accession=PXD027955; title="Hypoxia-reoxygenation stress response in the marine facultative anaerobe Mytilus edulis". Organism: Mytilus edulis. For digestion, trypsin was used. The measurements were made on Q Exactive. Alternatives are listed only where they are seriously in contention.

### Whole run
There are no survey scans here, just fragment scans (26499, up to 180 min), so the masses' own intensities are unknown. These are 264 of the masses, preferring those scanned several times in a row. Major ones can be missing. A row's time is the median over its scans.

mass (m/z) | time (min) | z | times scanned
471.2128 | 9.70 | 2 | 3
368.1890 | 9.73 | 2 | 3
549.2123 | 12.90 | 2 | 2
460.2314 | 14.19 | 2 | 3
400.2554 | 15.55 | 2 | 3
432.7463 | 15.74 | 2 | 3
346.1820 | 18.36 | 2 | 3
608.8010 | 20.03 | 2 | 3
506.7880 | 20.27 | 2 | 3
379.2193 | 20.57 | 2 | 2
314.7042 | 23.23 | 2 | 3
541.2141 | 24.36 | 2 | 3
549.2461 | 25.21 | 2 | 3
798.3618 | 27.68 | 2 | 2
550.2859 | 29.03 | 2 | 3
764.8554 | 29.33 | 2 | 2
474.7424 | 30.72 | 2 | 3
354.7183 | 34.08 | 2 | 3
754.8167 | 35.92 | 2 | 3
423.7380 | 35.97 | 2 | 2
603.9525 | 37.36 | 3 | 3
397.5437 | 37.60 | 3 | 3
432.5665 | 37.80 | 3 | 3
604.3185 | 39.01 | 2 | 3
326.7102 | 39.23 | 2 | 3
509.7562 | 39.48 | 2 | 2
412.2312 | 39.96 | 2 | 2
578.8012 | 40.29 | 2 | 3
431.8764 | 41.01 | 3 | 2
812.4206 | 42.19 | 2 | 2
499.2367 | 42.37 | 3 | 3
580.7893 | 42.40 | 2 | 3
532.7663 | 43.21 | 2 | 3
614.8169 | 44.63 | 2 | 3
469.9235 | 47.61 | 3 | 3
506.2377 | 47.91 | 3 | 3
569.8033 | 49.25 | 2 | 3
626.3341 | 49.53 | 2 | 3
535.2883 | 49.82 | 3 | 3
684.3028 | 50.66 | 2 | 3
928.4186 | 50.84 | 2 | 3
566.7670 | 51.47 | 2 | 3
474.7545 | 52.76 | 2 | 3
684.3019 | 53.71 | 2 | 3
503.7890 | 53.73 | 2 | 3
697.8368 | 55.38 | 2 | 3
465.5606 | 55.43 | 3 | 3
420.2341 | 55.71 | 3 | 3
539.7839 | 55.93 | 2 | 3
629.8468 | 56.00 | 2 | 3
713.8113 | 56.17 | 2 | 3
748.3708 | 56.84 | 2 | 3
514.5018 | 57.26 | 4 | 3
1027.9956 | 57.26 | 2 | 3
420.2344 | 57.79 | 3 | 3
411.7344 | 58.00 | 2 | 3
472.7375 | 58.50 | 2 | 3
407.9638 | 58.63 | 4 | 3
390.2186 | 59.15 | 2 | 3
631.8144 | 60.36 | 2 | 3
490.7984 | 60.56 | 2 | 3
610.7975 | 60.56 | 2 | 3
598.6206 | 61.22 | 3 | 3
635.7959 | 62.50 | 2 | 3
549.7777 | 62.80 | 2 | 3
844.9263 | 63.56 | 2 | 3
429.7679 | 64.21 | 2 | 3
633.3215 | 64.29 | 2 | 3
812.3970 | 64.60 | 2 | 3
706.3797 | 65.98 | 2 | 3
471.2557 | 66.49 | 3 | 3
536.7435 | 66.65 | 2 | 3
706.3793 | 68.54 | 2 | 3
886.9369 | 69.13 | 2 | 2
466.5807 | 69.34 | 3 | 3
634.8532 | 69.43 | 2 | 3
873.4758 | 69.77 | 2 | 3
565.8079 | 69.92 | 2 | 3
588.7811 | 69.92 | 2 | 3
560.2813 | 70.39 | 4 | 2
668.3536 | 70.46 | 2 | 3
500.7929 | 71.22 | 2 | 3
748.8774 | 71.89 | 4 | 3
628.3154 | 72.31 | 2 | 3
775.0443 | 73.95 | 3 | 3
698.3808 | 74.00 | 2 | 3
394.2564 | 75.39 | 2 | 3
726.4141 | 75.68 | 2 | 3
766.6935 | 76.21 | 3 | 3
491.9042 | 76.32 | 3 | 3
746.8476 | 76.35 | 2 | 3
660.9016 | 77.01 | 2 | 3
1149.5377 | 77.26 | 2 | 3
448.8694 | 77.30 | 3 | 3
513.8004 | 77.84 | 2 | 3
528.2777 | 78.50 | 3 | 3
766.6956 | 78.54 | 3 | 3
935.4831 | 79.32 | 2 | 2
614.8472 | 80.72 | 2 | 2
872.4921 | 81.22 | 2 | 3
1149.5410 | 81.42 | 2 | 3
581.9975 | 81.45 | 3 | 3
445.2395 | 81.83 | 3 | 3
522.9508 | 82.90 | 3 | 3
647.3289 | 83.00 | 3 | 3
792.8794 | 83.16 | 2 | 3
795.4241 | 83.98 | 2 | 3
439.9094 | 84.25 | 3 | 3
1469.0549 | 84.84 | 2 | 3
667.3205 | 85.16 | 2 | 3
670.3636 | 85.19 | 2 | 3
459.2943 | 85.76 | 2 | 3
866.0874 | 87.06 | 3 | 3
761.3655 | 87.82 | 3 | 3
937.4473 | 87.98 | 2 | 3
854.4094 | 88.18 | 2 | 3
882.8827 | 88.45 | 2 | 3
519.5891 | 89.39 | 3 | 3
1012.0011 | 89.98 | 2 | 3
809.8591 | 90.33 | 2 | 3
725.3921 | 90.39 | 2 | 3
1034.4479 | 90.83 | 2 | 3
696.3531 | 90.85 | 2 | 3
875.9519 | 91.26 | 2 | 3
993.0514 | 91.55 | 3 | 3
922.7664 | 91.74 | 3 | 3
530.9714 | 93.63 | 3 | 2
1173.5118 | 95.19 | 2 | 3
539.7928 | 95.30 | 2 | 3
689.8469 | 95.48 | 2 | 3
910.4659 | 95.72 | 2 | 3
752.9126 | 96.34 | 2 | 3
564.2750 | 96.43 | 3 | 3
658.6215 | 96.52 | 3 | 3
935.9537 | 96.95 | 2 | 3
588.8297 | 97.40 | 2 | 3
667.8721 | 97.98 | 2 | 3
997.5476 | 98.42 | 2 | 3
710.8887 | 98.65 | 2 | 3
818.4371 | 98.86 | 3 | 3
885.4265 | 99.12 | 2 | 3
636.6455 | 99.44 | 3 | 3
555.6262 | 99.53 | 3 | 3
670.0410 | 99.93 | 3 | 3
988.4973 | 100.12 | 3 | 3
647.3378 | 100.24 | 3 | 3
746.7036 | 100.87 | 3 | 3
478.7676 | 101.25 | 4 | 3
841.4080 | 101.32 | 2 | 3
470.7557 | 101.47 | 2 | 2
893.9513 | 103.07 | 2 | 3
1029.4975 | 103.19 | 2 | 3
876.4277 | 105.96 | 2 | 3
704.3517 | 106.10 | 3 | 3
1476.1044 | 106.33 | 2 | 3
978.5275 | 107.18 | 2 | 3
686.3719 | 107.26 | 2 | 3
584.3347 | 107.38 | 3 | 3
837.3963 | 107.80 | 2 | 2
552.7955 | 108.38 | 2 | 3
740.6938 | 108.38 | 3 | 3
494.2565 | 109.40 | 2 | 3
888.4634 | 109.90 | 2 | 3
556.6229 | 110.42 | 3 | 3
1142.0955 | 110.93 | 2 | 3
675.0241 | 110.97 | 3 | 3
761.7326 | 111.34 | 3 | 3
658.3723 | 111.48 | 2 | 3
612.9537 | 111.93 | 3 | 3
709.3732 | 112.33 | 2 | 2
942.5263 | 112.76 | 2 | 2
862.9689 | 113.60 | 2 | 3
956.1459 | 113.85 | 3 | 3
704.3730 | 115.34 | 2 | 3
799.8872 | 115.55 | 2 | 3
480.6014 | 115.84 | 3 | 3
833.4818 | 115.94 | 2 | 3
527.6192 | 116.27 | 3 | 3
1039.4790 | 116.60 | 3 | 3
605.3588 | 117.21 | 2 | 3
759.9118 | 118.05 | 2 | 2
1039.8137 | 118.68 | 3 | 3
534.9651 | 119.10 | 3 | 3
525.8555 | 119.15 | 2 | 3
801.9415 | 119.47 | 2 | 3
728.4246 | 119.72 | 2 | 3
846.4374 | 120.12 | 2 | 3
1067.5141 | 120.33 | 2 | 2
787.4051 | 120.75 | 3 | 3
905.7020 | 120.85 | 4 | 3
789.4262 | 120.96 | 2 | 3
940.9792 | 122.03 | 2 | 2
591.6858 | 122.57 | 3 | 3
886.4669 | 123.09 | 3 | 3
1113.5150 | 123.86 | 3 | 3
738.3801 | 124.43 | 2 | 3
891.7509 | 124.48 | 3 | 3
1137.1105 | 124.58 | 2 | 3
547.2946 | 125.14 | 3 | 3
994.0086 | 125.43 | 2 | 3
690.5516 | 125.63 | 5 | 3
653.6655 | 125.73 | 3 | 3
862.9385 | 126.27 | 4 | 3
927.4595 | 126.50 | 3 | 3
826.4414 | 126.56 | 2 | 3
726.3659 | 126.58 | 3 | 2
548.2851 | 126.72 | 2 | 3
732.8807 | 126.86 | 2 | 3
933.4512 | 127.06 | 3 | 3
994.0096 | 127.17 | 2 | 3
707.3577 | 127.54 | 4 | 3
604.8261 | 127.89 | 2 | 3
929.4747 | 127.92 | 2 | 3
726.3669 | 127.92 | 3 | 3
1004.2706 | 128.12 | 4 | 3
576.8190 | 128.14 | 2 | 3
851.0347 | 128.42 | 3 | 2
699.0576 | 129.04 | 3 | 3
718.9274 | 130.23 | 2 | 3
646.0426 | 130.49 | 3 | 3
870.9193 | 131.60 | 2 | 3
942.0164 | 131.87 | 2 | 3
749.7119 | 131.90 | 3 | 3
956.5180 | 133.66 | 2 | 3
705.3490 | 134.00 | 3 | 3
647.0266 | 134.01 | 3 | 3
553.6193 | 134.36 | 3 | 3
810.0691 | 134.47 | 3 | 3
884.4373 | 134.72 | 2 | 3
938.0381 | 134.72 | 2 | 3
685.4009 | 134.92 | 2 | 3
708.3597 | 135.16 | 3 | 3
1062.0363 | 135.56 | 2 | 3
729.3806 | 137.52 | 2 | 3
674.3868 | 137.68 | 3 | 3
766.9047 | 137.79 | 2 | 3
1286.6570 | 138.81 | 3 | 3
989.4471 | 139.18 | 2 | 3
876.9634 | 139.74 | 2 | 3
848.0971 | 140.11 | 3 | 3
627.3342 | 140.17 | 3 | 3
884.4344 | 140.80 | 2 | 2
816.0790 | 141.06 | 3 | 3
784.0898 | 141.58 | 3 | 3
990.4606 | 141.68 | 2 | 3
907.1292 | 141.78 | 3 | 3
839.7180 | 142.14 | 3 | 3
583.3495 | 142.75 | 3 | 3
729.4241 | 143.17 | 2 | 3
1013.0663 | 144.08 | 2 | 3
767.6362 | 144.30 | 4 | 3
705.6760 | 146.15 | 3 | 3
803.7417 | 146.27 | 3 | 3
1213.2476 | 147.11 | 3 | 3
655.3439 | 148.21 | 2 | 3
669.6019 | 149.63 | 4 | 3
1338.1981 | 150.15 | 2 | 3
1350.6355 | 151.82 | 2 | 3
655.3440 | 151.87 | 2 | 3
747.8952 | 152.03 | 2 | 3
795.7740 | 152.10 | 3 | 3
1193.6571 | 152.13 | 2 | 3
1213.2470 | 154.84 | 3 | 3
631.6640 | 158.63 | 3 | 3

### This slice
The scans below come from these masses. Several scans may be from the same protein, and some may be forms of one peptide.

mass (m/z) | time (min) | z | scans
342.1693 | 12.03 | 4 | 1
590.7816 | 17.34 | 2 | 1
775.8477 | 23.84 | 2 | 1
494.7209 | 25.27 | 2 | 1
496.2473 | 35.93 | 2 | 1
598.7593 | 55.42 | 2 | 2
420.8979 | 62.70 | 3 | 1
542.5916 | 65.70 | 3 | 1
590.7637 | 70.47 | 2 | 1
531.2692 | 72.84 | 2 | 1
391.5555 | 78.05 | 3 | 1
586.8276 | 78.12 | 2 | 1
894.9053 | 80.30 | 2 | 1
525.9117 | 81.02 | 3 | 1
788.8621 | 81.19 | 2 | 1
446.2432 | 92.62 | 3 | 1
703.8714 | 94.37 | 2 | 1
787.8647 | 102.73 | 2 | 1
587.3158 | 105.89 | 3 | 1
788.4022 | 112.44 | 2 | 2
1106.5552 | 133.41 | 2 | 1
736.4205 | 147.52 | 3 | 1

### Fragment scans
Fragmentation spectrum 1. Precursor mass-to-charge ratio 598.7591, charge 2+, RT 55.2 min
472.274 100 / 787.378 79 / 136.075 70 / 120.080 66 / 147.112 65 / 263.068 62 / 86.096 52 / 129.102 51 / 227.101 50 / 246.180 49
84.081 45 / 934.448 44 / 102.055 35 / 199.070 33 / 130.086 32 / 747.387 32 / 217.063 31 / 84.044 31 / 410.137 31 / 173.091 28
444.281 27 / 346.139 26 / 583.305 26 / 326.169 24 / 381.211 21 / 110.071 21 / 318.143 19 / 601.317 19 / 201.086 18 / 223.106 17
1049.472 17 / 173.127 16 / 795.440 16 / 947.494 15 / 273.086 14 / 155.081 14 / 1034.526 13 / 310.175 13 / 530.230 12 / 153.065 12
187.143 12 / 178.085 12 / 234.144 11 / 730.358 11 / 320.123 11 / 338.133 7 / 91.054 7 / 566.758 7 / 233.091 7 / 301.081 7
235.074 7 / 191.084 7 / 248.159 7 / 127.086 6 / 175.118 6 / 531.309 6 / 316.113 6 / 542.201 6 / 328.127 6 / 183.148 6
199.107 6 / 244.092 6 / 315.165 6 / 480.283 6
Peaks accounted for: 84.044 = imm E-H2O | 84.081 = imm K-NH3 | 102.055 = imm E | 120.080 = imm F | 129.102 = y1-H2O | 130.086 = y1-NH3 | 147.112 = y1 | 199.070 = b2-CH4SO | 235.074 = a2 | 246.180 = y2 | 263.068 = b2 | 316.113 = int(GEE) | 320.123 = int(DFG) | 326.169 = int(PEV) | 346.139 = b3-CH4SO | 410.137 = b3 | 472.274 = y4 | 566.758 = parent-CH4SO++ | 583.305 = y5-H2O | 601.317 = y5 | 730.358 = y6 | 787.378 = y7 | 934.448 = y8 | 1049.472 = y9
Putative peptide: M[Oxidation]DFGEEPEVK (99%)

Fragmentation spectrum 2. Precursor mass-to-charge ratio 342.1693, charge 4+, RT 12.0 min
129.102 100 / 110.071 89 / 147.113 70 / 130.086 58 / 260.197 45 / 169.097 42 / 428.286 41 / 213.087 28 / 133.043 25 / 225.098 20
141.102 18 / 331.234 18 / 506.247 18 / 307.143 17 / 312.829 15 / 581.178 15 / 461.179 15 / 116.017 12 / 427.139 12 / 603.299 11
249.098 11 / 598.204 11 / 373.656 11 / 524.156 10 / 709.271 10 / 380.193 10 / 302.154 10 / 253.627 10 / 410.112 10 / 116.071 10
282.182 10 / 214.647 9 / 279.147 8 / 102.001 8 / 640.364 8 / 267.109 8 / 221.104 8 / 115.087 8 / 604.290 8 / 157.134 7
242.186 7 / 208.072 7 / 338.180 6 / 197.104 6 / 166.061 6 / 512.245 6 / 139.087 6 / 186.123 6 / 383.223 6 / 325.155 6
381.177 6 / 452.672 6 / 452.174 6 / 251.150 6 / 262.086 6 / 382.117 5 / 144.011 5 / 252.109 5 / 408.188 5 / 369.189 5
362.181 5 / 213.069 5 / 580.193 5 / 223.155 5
Peaks accounted for: 110.071 = imm H | 129.102 = y1-H2O | 130.086 = y1-NH3 | 133.043 = a1 | 141.102 = int(PA-CO) | 147.113 = y1 | 169.097 = int(PA) | 186.123 = int(GK) | 213.087 = int(PD) | 214.647 = y4++ | 242.186 = y2-H2O | 249.098 = int(EH-H2O) | 252.109 = int(HN) | 260.197 = y2 | 262.086 = a2 | 267.109 = int(EH) | 282.182 = int(PAL) | 331.234 = y3 | 381.177 = int(PDPA) | 427.139 = b3 | 428.286 = y4 | 461.179 = b8-NH3++ | 524.156 = b4-NH3 | 580.193 = b5-H2O | 581.178 = b5-NH3 | 598.204 = b5 | 640.364 = y6 | 709.271 = b6-NH3
Putative peptide: C[Carbamidomethyl]EHNGKPDPALK (99%)

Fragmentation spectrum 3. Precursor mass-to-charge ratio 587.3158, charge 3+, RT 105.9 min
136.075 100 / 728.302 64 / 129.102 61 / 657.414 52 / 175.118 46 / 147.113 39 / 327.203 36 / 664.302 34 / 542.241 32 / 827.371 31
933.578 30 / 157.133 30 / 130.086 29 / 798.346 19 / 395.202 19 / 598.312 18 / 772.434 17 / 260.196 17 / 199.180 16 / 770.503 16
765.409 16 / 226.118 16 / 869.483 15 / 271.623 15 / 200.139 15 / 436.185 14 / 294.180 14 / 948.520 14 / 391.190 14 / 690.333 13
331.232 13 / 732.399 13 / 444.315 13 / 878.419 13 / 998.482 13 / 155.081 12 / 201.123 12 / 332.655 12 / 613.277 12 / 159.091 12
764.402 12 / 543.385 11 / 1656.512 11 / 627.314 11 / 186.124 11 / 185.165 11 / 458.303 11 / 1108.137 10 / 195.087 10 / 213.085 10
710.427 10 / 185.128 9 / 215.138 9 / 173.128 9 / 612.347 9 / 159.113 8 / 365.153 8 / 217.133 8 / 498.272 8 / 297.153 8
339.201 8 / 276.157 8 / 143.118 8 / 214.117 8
Peaks accounted for: 129.102 = y1-H2O | 130.086 = y1-NH3 | 136.075 = imm Y | 147.113 = y1 | 195.087 = b2 | 260.196 = y2 | 271.623 = b5++ | 327.203 = int(LNV) | 331.232 = y3 | 395.202 = b4 | 444.315 = y4 | 542.241 = b5 | 543.385 = y5 | 613.277 = b6 | 664.302 = b7-CH4SO | 728.302 = b7 | 770.503 = y7 | 827.371 = b8 | 933.578 = y8
Putative peptide: HGSLM[Oxidation]ADVYLNVLALK (99%)

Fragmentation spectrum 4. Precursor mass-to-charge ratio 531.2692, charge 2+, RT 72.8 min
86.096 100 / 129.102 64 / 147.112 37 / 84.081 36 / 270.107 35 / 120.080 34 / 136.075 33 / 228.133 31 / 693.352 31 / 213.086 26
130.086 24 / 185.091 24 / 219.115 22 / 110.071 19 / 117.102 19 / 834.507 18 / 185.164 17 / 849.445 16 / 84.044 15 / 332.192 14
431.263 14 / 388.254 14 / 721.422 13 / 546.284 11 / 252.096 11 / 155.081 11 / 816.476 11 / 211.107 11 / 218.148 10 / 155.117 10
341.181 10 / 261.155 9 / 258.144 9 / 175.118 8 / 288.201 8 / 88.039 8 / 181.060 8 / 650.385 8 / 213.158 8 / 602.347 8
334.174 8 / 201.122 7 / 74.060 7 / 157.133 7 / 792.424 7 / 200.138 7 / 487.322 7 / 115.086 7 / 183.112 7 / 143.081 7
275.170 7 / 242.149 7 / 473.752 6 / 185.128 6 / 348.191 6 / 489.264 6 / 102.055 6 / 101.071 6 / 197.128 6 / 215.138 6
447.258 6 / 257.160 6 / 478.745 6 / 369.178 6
Peaks accounted for: 84.081 = imm K-NH3 | 88.039 = a1 | 120.080 = imm F | 129.102 = y1-H2O | 130.086 = y1-NH3 | 147.112 = y1 | 185.091 = a2 | 200.138 = y2-H2O | 201.122 = y2-NH3 | 213.086 = b2 | 218.148 = y2 | 252.096 = b3-H2O | 270.107 = b3 | 332.192 = y3 | 341.181 = a4 | 369.178 = b4 | 431.263 = y4 | 473.752 = y9++ | 546.284 = y5 | 693.352 = y6 | 792.424 = y7 | 849.445 = y8
Putative peptide: DPGVFDVNAK (99%)

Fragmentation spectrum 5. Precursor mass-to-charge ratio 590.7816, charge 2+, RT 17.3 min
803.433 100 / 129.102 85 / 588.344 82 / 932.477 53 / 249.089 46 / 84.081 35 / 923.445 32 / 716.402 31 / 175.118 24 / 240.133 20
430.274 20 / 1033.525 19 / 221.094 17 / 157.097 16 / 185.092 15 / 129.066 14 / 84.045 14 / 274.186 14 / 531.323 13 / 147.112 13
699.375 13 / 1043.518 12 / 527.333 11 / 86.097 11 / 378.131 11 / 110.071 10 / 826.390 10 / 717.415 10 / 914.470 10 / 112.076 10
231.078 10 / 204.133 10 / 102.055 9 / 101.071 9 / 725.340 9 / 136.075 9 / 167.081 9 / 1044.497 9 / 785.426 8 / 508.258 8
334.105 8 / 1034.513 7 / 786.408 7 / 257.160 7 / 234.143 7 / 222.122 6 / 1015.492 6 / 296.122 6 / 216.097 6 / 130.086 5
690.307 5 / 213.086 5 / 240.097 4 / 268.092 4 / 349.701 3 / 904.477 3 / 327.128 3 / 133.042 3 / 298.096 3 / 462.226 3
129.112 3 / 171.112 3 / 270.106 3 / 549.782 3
Peaks accounted for: 84.045 = imm E-H2O | 101.071 = imm Q | 102.055 = imm E | 129.102 = int(GV-CO) | 129.112 = imm R | 157.097 = int(GV) | 175.118 = y1 | 185.092 = b2-CH4SO | 216.097 = int(SQ) | 221.094 = a2 | 231.078 = b2-H2O | 249.089 = b2 | 257.160 = y2-NH3 | 274.186 = y2 | 349.701 = y7-H2O++ | 378.131 = b3 | 430.274 = y4 | 508.258 = y10-H2O++ | 531.323 = y5 | 588.344 = y6 | 699.375 = y7-NH3 | 716.402 = y7 | 785.426 = y8-H2O | 786.408 = y8-NH3 | 803.433 = y8 | 914.470 = y9-H2O | 932.477 = y9 | 1033.525 = y10
Putative peptide: M[Oxidation]TESQGTGVVR (90%)

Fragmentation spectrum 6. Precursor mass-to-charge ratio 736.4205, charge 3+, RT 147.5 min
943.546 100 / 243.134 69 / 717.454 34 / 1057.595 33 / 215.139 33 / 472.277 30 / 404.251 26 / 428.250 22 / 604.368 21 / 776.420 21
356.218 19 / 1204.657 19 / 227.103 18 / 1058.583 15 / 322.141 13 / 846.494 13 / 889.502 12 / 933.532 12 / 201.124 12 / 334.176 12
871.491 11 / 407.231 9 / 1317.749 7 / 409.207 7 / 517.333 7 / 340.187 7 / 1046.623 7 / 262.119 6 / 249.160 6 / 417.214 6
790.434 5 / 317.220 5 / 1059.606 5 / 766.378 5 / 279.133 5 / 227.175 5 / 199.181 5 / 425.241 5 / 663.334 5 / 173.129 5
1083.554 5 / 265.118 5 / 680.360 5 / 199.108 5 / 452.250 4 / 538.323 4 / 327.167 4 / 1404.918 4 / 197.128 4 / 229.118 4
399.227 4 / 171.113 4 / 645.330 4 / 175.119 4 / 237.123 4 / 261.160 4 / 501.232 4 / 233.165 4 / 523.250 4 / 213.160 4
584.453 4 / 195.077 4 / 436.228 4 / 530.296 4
Peaks accounted for: 171.113 = int(GL) | 173.129 = int(VT-CO) | 199.108 = int(PE-CO) | 199.181 = int(LL-CO) | 201.124 = int(VT) | 213.160 = int(IV) | 215.139 = a2 | 227.103 = int(PE) | 227.175 = int(LL) | 233.165 = int(LF-CO) | 237.123 = int(TY-CO) | 243.134 = b2 | 261.160 = int(LF) | 262.119 = int(FN) | 265.118 = int(TY) | 317.220 = y3 | 322.141 = int(TYG) | 334.176 = int(YGL) | 340.187 = int(PEL) | 356.218 = b3 | 404.251 = y4 | 472.277 = y9++ | 517.333 = y5 | 538.323 = b5-H2O | 604.368 = y6 | 717.454 = y7 | 776.420 = b7 | 846.494 = y8 | 871.491 = b8-H2O | 889.502 = b8 | 943.546 = y9 | 1057.595 = y10 | 1204.657 = y11 | 1317.749 = y12
Putative peptide: IEIVTYGLLFNPELSISGIK isolated at M+1 (99%)

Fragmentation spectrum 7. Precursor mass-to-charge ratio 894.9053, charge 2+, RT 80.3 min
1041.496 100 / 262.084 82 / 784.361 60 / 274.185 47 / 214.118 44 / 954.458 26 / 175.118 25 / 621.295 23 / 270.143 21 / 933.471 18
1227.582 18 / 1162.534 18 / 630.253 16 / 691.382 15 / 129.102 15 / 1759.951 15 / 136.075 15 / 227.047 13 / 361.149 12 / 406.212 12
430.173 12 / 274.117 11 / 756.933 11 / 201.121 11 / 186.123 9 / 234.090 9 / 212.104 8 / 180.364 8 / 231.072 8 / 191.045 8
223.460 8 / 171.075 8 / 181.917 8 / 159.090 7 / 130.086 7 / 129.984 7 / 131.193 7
Peaks accounted for: 129.102 = y1-H2O | 130.086 = y1-NH3 | 136.075 = imm Y | 159.090 = imm W | 186.123 = int(VN-CO) | 214.118 = int(VN) | 234.090 = a2 | 262.084 = b2 | 274.117 = int(SW) | 361.149 = b3 | 406.212 = y3 | 621.295 = y5 | 784.361 = y6 | 954.458 = y8 | 1041.496 = y9 | 1227.582 = y10
Putative peptide: TC[Carbamidomethyl]VNSWSGIYNTC[Carbamidomethyl]VK (99%)

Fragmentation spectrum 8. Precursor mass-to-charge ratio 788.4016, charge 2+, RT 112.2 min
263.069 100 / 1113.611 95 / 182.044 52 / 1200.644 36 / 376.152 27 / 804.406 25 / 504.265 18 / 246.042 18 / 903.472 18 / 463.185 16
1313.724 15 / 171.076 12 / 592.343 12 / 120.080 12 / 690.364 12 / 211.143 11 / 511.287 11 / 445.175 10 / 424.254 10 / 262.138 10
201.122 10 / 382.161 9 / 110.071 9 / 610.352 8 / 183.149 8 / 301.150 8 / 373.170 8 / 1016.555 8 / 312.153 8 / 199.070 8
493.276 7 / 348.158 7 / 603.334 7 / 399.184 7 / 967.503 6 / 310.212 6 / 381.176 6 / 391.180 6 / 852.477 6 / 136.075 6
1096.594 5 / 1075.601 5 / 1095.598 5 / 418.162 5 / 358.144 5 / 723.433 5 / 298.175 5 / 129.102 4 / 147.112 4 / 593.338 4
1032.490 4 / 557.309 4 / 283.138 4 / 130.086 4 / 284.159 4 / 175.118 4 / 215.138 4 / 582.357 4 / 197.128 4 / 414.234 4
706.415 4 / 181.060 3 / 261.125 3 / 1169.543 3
Peaks accounted for: 129.102 = y1-H2O | 130.086 = y1-NH3 | 147.112 = y1 | 183.149 = int(PL-CO) | 199.070 = b2-CH4SO | 201.122 = int(LS) | 211.143 = int(PL) | 261.125 = int(M[Oxidation]L) | 262.138 = y2 | 263.069 = b2 | 283.138 = int(VNS-H2O) | 298.175 = int(LSP) | 301.150 = int(VNS) | 310.212 = int(PLV) | 312.153 = b3-CH4SO | 348.158 = a3 | 358.144 = b3-H2O | 373.170 = y3-H2O | 376.152 = b3 | 391.180 = y3 | 399.184 = b4-CH4SO | 414.234 = int(LVNS) | 424.254 = int(PLVN) | 445.175 = b4-H2O | 463.185 = b4 | 504.265 = y4 | 511.287 = int(PLVNS) | 557.309 = y10++ | 603.334 = y5 | 610.352 = int(PLVNSV) | 690.364 = y6 | 804.406 = y7 | 903.472 = y8 | 1016.555 = y9 | 1095.598 = y10-H2O | 1096.594 = y10-NH3 | 1113.611 = y10 | 1200.644 = y11 | 1313.724 = y12
Putative peptide: DM[Oxidation]LSPLVNSVIEDK (99%)

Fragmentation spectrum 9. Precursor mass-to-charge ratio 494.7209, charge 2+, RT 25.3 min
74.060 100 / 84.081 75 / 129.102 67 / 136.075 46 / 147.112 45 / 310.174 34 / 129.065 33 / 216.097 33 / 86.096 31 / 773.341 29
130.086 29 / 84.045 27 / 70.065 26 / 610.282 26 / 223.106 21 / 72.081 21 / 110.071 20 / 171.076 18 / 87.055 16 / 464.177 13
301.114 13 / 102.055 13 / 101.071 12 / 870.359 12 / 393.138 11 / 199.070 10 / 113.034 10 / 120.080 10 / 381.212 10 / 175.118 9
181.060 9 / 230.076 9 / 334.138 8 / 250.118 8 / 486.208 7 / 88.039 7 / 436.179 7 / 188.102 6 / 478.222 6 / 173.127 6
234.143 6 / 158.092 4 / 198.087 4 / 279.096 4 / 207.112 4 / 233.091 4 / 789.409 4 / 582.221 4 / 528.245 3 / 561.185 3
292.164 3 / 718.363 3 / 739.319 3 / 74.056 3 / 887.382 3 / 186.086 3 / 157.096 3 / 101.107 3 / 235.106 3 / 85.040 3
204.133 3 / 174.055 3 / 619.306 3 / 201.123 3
Peaks accounted for: 74.060 = a1 | 84.081 = imm K-NH3 | 87.055 = imm N | 88.039 = imm D | 101.107 = imm K | 129.102 = y1-H2O | 130.086 = y1-NH3 | 136.075 = imm Y | 147.112 = y1 | 158.092 = int(NA-CO) | 186.086 = int(NA) | 188.102 = a2 | 198.087 = b2-H2O | 199.070 = b2-NH3 | 207.112 = int(AY-CO) | 216.097 = b2 | 230.076 = int(DN) | 235.106 = int(AY) | 279.096 = int(YD) | 292.164 = y2-H2O | 301.114 = int(DNA) | 310.174 = y2 | 381.212 = y3 | 393.138 = int(NYD) | 464.177 = int(YDNA) | 478.222 = y4-NH3 | 486.208 = parent-NH3++ | 610.282 = y5 | 773.341 = y6 | 870.359 = y7-NH3 | 887.382 = y7
Putative peptide: TNYDNAYK (99%)

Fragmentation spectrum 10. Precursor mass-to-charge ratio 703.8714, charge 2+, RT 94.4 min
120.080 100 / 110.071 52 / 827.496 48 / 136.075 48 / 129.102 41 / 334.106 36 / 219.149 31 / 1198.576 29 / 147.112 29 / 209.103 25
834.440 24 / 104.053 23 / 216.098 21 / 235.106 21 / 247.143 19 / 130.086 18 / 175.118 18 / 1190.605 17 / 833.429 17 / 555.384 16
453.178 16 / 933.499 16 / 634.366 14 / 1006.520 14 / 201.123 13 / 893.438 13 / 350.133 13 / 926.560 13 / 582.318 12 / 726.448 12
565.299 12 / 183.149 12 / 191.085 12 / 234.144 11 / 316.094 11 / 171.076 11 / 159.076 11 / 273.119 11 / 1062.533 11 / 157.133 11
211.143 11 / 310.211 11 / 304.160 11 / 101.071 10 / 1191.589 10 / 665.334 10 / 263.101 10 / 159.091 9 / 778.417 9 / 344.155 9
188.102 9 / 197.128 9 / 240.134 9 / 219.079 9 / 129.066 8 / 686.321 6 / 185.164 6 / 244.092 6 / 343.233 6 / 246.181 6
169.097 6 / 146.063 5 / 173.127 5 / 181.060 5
Peaks accounted for: 104.053 = imm M | 120.080 = imm F | 129.102 = y1-H2O | 130.086 = y1-NH3 | 147.112 = y1 | 191.085 = a2 | 219.079 = b2 | 246.181 = y2 | 273.119 = int(TGN) | 310.211 = int(PLV) | 316.094 = b3-H2O | 334.106 = b3 | 350.133 = int(SDF) | 555.384 = y5 | 726.448 = y7 | 827.496 = y8 | 926.560 = y9
Putative peptide: MSDFVTGNPLVVK (99%)

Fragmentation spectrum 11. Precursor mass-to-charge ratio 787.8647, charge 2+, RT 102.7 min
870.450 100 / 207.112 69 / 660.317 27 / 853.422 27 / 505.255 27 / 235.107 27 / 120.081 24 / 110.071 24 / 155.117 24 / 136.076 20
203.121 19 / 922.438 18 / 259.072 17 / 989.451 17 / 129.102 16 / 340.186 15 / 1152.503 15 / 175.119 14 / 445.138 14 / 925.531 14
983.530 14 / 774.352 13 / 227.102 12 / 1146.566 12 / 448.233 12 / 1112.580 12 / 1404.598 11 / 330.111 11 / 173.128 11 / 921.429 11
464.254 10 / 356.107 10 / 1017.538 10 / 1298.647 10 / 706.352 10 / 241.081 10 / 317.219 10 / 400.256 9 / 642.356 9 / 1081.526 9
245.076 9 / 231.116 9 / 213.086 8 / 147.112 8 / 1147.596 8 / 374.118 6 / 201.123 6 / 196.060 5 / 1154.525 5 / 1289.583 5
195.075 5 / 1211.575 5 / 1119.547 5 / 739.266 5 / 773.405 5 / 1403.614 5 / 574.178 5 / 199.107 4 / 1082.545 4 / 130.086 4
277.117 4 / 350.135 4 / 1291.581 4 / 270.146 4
Peaks accounted for: 175.119 = y1 | 213.086 = b2-CH4SO | 259.072 = b2-H2O | 330.111 = b3-H2O | 340.186 = int(ELP) | 445.138 = b4-H2O | 448.233 = y3 | 574.178 = b5-H2O | 660.317 = y5 | 773.405 = y6 | 853.422 = y7-NH3 | 870.450 = y7 | 983.530 = y8 | 1112.580 = y9 | 1298.647 = y11
Putative peptide: EM[Oxidation]ADELPLPDC[Carbamidomethyl]LR (99%)

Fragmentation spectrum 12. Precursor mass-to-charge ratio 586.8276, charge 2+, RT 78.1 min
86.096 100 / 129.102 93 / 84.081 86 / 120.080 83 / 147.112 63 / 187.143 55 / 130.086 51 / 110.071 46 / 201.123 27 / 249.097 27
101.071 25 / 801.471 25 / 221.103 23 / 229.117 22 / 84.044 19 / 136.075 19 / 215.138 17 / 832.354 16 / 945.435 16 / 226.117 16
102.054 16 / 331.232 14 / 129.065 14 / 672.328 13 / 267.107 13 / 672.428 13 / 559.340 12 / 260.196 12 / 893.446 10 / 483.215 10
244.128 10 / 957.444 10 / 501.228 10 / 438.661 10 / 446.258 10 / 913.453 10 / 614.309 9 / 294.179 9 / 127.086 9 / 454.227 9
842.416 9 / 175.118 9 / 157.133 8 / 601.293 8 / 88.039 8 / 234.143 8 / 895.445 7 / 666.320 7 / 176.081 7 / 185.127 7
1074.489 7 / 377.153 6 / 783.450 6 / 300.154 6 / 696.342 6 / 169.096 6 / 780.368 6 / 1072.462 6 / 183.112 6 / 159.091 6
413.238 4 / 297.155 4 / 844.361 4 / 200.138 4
Peaks accounted for: 84.044 = imm E-H2O | 84.081 = imm K-NH3 | 86.096 = imm L/I | 88.039 = imm D | 101.071 = a2 | 102.054 = imm E | 129.065 = b2 | 129.102 = y1-H2O | 130.086 = y1-NH3 | 147.112 = y1 | 260.196 = y2 | 300.154 = int(LDA) | 331.232 = y3 | 413.238 = int(LLDA) | 446.258 = y4 | 483.215 = b5-H2O | 501.228 = b5 | 559.340 = y5 | 614.309 = b6 | 672.428 = y6 | 783.450 = y7-H2O | 801.471 = y7 | 842.416 = b8 | 895.445 = b9-H2O | 913.453 = b9
Putative peptide: GADKELLDALK (99%)
Looks chimeric with: VELC[Carbamidomethyl]AFSGYK (2+, m/z 587.29): 229.117 = b2 | 454.227 = y4 | 601.293 = y5 | 672.328 = y6 | 1074.489 = y9

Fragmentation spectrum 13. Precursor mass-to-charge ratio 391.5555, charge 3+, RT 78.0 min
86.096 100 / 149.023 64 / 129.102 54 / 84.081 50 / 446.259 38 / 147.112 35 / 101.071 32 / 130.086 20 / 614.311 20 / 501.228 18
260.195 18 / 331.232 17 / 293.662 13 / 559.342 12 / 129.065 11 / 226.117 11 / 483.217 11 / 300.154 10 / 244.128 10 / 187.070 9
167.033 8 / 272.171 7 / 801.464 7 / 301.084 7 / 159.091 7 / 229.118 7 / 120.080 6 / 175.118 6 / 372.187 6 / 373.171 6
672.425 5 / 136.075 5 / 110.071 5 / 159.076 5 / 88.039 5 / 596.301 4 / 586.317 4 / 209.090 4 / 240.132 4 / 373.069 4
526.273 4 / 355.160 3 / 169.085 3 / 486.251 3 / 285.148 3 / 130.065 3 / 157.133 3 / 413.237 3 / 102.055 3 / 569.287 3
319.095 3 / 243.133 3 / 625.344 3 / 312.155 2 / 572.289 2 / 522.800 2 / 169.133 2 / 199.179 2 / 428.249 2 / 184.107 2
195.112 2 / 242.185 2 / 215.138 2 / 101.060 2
Same neutral mass as scan 12, at another charge and at about the same time. Recurring here: scan 12's b6, y1, y2, y3, y4, y5, y6 and y7.
Peaks accounted for: 84.081 = imm K-NH3 | 86.096 = imm L/I | 88.039 = imm D | 101.071 = a2 | 102.055 = imm E | 129.065 = b2 | 129.102 = y1-H2O | 130.086 = y1-NH3 | 147.112 = y1 | 159.076 = int(AD-CO) | 187.070 = int(AD) | 215.138 = int(EL-CO) | 229.118 = int(LD) | 242.185 = y2-H2O | 243.133 = int(EL) | 244.128 = int(DK) | 260.195 = y2 | 300.154 = int(LDA) | 331.232 = y3 | 355.160 = b4-NH3 | 372.187 = b4 | 373.171 = int(DKE) | 413.237 = int(LLDA) | 428.249 = y4-H2O | 446.259 = y4 | 483.217 = b5-H2O | 486.251 = int(DKEL) | 501.228 = b5 | 522.800 = y9++ | 559.342 = y5 | 586.317 = a6 | 596.301 = b6-H2O | 614.311 = b6 | 672.425 = y6 | 801.464 = y7
Putative peptide: GADKELLDALK (99%)

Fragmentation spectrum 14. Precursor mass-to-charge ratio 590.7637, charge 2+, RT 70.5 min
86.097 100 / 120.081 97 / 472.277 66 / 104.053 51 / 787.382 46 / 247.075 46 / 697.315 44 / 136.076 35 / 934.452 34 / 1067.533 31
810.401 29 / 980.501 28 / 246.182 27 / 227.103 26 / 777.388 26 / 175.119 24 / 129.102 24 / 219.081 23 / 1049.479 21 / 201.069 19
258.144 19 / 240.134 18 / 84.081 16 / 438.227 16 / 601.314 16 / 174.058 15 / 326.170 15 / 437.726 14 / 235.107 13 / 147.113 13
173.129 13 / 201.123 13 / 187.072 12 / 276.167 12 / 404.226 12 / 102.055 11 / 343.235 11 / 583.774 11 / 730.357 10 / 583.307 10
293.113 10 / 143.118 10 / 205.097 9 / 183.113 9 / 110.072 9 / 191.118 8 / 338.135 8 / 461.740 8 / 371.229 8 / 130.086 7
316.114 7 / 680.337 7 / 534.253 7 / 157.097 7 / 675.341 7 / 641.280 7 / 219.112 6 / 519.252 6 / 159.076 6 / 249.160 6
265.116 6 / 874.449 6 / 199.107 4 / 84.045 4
Against scan 1, the neutral mass is about 15.99 Da lighter. Recurring here: that scan's y1, y2, y4, y5, y6, y7, y8 and y9. Shifted by that mass: that scan's b2 to 247.075.
Peaks accounted for: 84.045 = imm E-H2O | 84.081 = imm K-NH3 | 102.055 = imm E | 104.053 = imm M | 120.081 = imm F | 129.102 = y1-H2O | 130.086 = y1-NH3 | 147.113 = y1 | 219.081 = a2 | 246.182 = y2 | 247.075 = b2 | 316.114 = int(GEE) | 326.170 = int(PEV) | 472.277 = y4 | 583.307 = y5-H2O | 601.314 = y5 | 730.357 = y6 | 787.382 = y7 | 934.452 = y8 | 1049.479 = y9
Putative peptide: MDFGEEPEVK (99%)

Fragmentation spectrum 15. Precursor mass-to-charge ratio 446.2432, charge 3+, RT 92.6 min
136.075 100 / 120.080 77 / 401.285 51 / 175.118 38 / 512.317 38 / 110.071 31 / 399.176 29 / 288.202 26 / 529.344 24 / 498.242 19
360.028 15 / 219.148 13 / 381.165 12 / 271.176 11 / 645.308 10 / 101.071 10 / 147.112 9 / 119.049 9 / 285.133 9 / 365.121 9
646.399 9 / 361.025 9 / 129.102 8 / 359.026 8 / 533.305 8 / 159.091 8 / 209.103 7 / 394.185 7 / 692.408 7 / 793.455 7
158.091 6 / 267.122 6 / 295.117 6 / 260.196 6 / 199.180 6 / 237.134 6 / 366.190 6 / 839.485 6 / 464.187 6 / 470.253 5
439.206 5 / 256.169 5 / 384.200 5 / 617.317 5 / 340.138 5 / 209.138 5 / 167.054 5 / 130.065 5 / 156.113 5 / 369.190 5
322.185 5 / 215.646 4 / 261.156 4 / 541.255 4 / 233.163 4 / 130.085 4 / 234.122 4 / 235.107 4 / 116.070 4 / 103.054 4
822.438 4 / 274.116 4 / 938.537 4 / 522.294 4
Peaks accounted for: 101.071 = imm Q | 110.071 = imm H | 120.080 = imm F | 136.075 = imm Y | 158.091 = y1-NH3 | 175.118 = y1 | 209.138 = int(HV-CO) | 234.122 = a2 | 237.134 = int(HV) | 271.176 = y2-NH3 | 285.133 = int(FH) | 288.202 = y2 | 381.165 = b3-H2O | 384.200 = int(FHV) | 399.176 = b3 | 401.285 = y3 | 498.242 = b4 | 512.317 = y4-NH3 | 529.344 = y4 | 617.317 = a5 | 645.308 = b5 | 692.408 = y5 | 822.438 = y6-NH3 | 938.537 = y7
Putative peptide: NFHVFYQLLR (99%)

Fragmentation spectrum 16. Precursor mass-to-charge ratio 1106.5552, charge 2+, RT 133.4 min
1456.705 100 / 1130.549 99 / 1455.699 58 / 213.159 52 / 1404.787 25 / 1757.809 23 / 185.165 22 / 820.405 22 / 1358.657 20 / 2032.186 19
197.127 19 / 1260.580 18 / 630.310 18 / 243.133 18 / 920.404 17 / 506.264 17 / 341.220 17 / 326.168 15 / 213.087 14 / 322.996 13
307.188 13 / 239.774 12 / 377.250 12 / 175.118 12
Peaks accounted for: 185.165 = a2 | 197.127 = int(PV) | 213.087 = int(DP) | 213.159 = b2 | 243.133 = int(IE) | 326.168 = int(PVE) | 506.264 = y4 | 630.310 = y11++ | 920.404 = y8 | 1130.549 = y10 | 1358.657 = y12 | 1455.699 = y13 | 1456.705 = y13 iso1
Putative peptide: LVIEWDPVEPIDQNGPDFK isolated at M+1 (90%)

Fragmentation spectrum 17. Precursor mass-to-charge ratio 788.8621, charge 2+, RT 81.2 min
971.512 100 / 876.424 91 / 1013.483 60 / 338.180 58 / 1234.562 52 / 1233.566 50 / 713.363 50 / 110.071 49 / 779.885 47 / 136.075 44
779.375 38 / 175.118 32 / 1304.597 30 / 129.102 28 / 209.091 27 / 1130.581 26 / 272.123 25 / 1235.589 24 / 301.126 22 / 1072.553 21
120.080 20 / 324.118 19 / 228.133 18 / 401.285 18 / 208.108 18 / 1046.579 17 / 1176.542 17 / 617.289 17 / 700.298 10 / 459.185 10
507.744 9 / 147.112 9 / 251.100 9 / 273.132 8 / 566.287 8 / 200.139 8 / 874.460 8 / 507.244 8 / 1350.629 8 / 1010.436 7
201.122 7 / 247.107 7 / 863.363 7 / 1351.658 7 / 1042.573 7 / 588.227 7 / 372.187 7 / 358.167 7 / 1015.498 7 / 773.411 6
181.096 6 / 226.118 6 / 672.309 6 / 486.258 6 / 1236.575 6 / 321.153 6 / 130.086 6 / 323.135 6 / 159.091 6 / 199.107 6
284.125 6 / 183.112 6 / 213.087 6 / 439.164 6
Peaks accounted for: 110.071 = imm H | 120.080 = imm F | 136.075 = imm Y | 175.118 = y1 | 228.133 = int(VAG) | 272.123 = b3 | 273.132 = int(YH-CO) | 301.126 = int(YH) | 321.153 = y2-NH3 | 338.180 = y2 | 507.244 = y7++ | 507.744 = y7++ iso1 | 566.287 = y4 | 617.289 = y9++ | 672.309 = a7 | 700.298 = b7 | 713.363 = y5 | 863.363 = b8 | 876.424 = y6 | 1010.436 = b9 | 1013.483 = y7 | 1176.542 = y8 | 1233.566 = y9 | 1234.562 = y9 iso1 | 1304.597 = y10
Putative peptide: GDVAGYHYFVEYR isolated at M+1 (99%)

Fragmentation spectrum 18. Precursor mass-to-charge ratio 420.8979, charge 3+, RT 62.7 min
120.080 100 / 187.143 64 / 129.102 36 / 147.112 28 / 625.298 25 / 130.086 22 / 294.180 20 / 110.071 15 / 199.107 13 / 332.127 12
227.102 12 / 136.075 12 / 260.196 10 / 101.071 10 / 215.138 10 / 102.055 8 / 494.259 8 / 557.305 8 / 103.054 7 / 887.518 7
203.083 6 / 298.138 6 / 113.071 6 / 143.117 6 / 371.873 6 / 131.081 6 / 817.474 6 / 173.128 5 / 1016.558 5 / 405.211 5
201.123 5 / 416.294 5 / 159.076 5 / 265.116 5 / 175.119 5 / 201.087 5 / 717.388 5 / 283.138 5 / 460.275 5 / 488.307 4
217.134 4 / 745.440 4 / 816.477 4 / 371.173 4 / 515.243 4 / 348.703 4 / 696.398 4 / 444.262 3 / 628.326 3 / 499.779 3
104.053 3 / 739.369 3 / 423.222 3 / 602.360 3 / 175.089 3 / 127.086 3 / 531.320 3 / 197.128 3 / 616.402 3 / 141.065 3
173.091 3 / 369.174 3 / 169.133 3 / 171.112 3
Peaks accounted for: 102.055 = imm E | 120.080 = imm F | 129.102 = y1-H2O | 130.086 = y1-NH3 | 147.112 = y1 | 173.091 = int(EA-CO) | 187.143 = y3++ | 199.107 = int(PE-CO) | 201.087 = int(EA) | 217.134 = a2 | 227.102 = int(PE) | 260.196 = y2 | 298.138 = int(PEA) | 369.174 = int(PEAA) | 371.873 = y10+++ | 444.262 = y8++ | 488.307 = y4 | 499.779 = y9-H2O++ | 557.305 = y10++ | 616.402 = y5 | 745.440 = y6 | 816.477 = y7 | 887.518 = y8 | 1016.558 = y9
Putative peptide: FPEAAEKDILK (99%)

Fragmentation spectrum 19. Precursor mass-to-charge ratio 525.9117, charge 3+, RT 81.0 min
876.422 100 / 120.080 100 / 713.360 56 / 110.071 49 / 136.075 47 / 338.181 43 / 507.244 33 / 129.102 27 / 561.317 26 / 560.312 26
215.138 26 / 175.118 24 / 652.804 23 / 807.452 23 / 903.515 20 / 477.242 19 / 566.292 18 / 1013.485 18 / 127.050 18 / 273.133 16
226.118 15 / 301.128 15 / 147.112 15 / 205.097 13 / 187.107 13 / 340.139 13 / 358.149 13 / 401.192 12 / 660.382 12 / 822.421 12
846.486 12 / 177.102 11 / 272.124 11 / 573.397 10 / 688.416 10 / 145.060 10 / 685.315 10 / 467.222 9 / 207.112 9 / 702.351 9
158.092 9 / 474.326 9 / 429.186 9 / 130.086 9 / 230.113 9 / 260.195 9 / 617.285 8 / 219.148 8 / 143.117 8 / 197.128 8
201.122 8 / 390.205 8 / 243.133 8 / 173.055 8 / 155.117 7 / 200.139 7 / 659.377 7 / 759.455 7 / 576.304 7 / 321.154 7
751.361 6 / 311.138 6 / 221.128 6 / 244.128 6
Peaks accounted for: 110.071 = imm H | 120.080 = imm F | 136.075 = imm Y | 145.060 = a2 | 158.092 = y1-NH3 | 173.055 = b2 | 175.118 = y1 | 244.128 = a3 | 272.124 = b3 | 273.133 = int(YH-CO) | 301.128 = int(YH) | 311.138 = int(YF) | 321.154 = y2-NH3 | 338.181 = y2 | 358.149 = int(GYH) | 429.186 = int(AGYH) | 467.222 = y3 | 507.244 = y7++ | 566.292 = y4 | 617.285 = y9++ | 652.804 = y10++ | 713.360 = y5 | 876.422 = y6 | 1013.485 = y7
Putative peptide: GDVAGYHYFVEYR (99%)

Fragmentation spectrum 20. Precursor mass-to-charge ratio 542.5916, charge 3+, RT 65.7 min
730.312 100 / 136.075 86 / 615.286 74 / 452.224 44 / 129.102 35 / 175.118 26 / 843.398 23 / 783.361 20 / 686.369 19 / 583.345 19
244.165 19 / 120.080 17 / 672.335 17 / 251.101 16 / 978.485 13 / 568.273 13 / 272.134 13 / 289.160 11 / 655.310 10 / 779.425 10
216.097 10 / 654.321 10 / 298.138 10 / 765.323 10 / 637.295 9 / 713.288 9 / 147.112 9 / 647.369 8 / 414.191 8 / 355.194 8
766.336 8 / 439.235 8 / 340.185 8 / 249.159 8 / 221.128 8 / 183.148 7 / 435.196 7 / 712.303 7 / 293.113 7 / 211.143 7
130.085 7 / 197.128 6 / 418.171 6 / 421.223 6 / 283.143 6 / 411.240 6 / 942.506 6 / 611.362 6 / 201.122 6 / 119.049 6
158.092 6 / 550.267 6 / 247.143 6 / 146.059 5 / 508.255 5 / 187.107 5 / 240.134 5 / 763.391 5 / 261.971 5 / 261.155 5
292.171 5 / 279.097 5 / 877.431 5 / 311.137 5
Peaks accounted for: 120.080 = imm F | 136.075 = imm Y | 158.092 = y1-NH3 | 175.118 = y1 | 216.097 = int(SQ) | 251.101 = int(DY-CO) | 272.134 = y2-NH3 | 279.097 = int(DY) | 283.143 = int(FY-CO) | 289.160 = y2 | 293.113 = int(YE) | 311.137 = int(FY) | 411.240 = a3 | 421.223 = b3-H2O | 435.196 = y3-NH3 | 439.235 = b3 | 452.224 = y3 | 550.267 = b4-H2O | 568.273 = b4 | 615.286 = y4 | 637.295 = b5-H2O | 655.310 = b5 | 712.303 = y5-H2O | 713.288 = y5-NH3 | 730.312 = y5 | 766.336 = b6-NH3 | 783.361 = b6 | 843.398 = y6
Putative peptide: KFYESQIDYYNR (99%)

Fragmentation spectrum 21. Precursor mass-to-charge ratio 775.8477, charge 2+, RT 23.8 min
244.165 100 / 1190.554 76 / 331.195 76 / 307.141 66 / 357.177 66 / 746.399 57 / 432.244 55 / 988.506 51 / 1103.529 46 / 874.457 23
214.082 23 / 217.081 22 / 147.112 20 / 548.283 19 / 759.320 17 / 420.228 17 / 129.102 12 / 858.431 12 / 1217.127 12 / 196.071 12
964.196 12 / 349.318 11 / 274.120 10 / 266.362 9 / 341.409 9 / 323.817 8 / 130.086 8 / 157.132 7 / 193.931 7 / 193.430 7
Peaks accounted for: 129.102 = y1-H2O | 130.086 = y1-NH3 | 147.112 = y1 | 214.082 = b3-H2O | 217.081 = int(SE) | 244.165 = y2 | 331.195 = y3 | 432.244 = y4 | 746.399 = y7 | 874.457 = y8 | 988.506 = y9 | 1103.529 = y10 | 1190.554 = y11
Putative peptide: GSSESDNQSNITSPK (99%)

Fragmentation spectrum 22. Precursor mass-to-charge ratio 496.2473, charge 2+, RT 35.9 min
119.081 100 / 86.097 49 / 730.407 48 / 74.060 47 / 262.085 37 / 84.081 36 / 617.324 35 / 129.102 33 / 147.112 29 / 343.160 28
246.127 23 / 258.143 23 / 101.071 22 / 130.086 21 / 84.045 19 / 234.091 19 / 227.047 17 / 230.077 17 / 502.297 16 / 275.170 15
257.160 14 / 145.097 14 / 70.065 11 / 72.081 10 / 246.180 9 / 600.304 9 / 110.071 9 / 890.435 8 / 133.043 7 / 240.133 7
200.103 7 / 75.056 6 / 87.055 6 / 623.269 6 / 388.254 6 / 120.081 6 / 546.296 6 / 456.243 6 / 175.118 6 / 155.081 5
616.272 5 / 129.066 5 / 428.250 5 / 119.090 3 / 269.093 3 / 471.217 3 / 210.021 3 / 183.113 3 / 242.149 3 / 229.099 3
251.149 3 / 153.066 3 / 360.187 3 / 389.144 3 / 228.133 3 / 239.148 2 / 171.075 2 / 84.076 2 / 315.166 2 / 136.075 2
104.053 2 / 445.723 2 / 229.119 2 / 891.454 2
Peaks accounted for: 74.060 = a1 | 84.045 = imm Q-NH3 | 84.081 = imm K-NH3 | 86.097 = imm L/I | 87.055 = imm N | 101.071 = imm Q | 129.102 = y1-H2O | 130.086 = y1-NH3 | 133.043 = imm C(cam) | 147.112 = y1 | 228.133 = int(NL) | 229.119 = int(ID) | 230.077 = int(DN) | 234.091 = a2 | 242.149 = int(LQ) | 257.160 = y2-H2O | 258.143 = y2-NH3 | 262.085 = b2 | 275.170 = y2 | 343.160 = int(IDN) | 388.254 = y3 | 445.723 = y7++ | 456.243 = int(IDNL) | 471.217 = int(DNLQ) | 502.297 = y4 | 617.324 = y5 | 730.407 = y6 | 890.435 = y7
Putative peptide: TC[Carbamidomethyl]IDNLQK (99%)

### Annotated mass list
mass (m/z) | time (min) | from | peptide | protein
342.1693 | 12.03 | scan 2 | C[Carbamidomethyl]EHNGKPDPALK | NRCAM (A0A8S3VCR4)
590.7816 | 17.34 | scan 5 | M[Oxidation]TESQGTGVVR | Ras GTPase-activating-like protein IQGAP1,Ras GTPase-activating-like protein IQGAP3,Ras GTPase-activating-like protein IQGAP2 (A0A8S3S8P5)
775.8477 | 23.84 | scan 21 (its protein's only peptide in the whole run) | GSSESDNQSNITSPK | Uncharacterized protein (A0A8S3SQ16) (rests on one peptide)
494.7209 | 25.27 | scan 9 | TNYDNAYK | NRCAM (A0A8S3VCR4)
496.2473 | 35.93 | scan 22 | TC[Carbamidomethyl]IDNLQK | Ras GTPase-activating-like protein IQGAP1,Ras GTPase-activating-like protein IQGAP3,Ras GTPase-activating-like protein IQGAP2 (A0A8S3S8P5)
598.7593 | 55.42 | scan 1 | M[Oxidation]DFGEEPEVK | Proteasome subunit beta (A0A8S3SNE4)
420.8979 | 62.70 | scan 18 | FPEAAEKDILK | Ras GTPase-activating-like protein IQGAP1,Ras GTPase-activating-like protein IQGAP3,Ras GTPase-activating-like protein IQGAP2 (A0A8S3S8P5)
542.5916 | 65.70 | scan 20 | KFYESQIDYYNR | Ras GTPase-activating-like protein IQGAP1,Ras GTPase-activating-like protein IQGAP3,Ras GTPase-activating-like protein IQGAP2 (A0A8S3S8P5)
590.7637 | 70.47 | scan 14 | MDFGEEPEVK | Proteasome subunit beta (A0A8S3SNE4)
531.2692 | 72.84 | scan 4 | DPGVFDVNAK | Ras GTPase-activating-like protein IQGAP1,Ras GTPase-activating-like protein IQGAP3,Ras GTPase-activating-like protein IQGAP2 (A0A8S3S8P5)
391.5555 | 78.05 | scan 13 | GADKELLDALK | MYO1 (A0A8S3TLV4)
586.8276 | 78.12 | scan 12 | GADKELLDALK | MYO1 (A0A8S3TLV4)
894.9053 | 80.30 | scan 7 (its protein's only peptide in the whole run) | TC[Carbamidomethyl]VNSWSGIYNTC[Carbamidomethyl]VK | Caveolin (A0A8S3S2I4) (rests on one peptide)
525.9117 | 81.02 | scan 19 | GDVAGYHYFVEYR | NRCAM (A0A8S3VCR4)
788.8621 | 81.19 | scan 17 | GDVAGYHYFVEYR isolated at M+1 | NRCAM (A0A8S3VCR4)
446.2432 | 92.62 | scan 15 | NFHVFYQLLR | MYO1 (A0A8S3TLV4)
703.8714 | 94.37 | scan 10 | MSDFVTGNPLVVK | Ras GTPase-activating-like protein IQGAP1,Ras GTPase-activating-like protein IQGAP3,Ras GTPase-activating-like protein IQGAP2 (A0A8S3S8P5)
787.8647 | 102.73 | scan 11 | EM[Oxidation]ADELPLPDC[Carbamidomethyl]LR | KDM8 (A0A8S3V204)
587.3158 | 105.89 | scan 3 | HGSLM[Oxidation]ADVYLNVLALK | NRCAM (A0A8S3VCR4)
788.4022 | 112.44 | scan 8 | DM[Oxidation]LSPLVNSVIEDK | Ras GTPase-activating-like protein IQGAP1,Ras GTPase-activating-like protein IQGAP3,Ras GTPase-activating-like protein IQGAP2 (A0A8S3S8P5)
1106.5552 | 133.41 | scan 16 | LVIEWDPVEPIDQNGPDFK isolated at M+1 | NRCAM (A0A8S3VCR4)
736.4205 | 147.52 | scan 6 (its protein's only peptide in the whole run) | IEIVTYGLLFNPELSISGIK isolated at M+1 | GDAP1 (A0A8S3RJJ6) (rests on one peptide)

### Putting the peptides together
- Scans 2, 3, 9, 16, 17 and 19: 5 peptides of NRCAM (MEDL_64353, A0A8S3VCR4). These scans cover residues 485-500, 522-533, 727-734, 802-820 and 1136-1148 of its 1271 residues.
- Scans 4, 5, 8, 10, 18, 20 and 22: 7 peptides of Ras GTPase-activating-like protein IQGAP1,Ras GTPase-activating-like protein IQGAP3,Ras GTPase-activating-like protein IQGAP2 (MEDL_30399, A0A8S3S8P5). These scans cover residues 824-836, 853-866, 941-951, 1201-1211, 1289-1300, 1304-1311 and 1372-1381 of its 1441 residues.
- Scans 12, 13 and 15: 2 peptides of MYO1 (MEDL_47298, A0A8S3TLV4). These scans cover residues 204-224 of its 267 residues.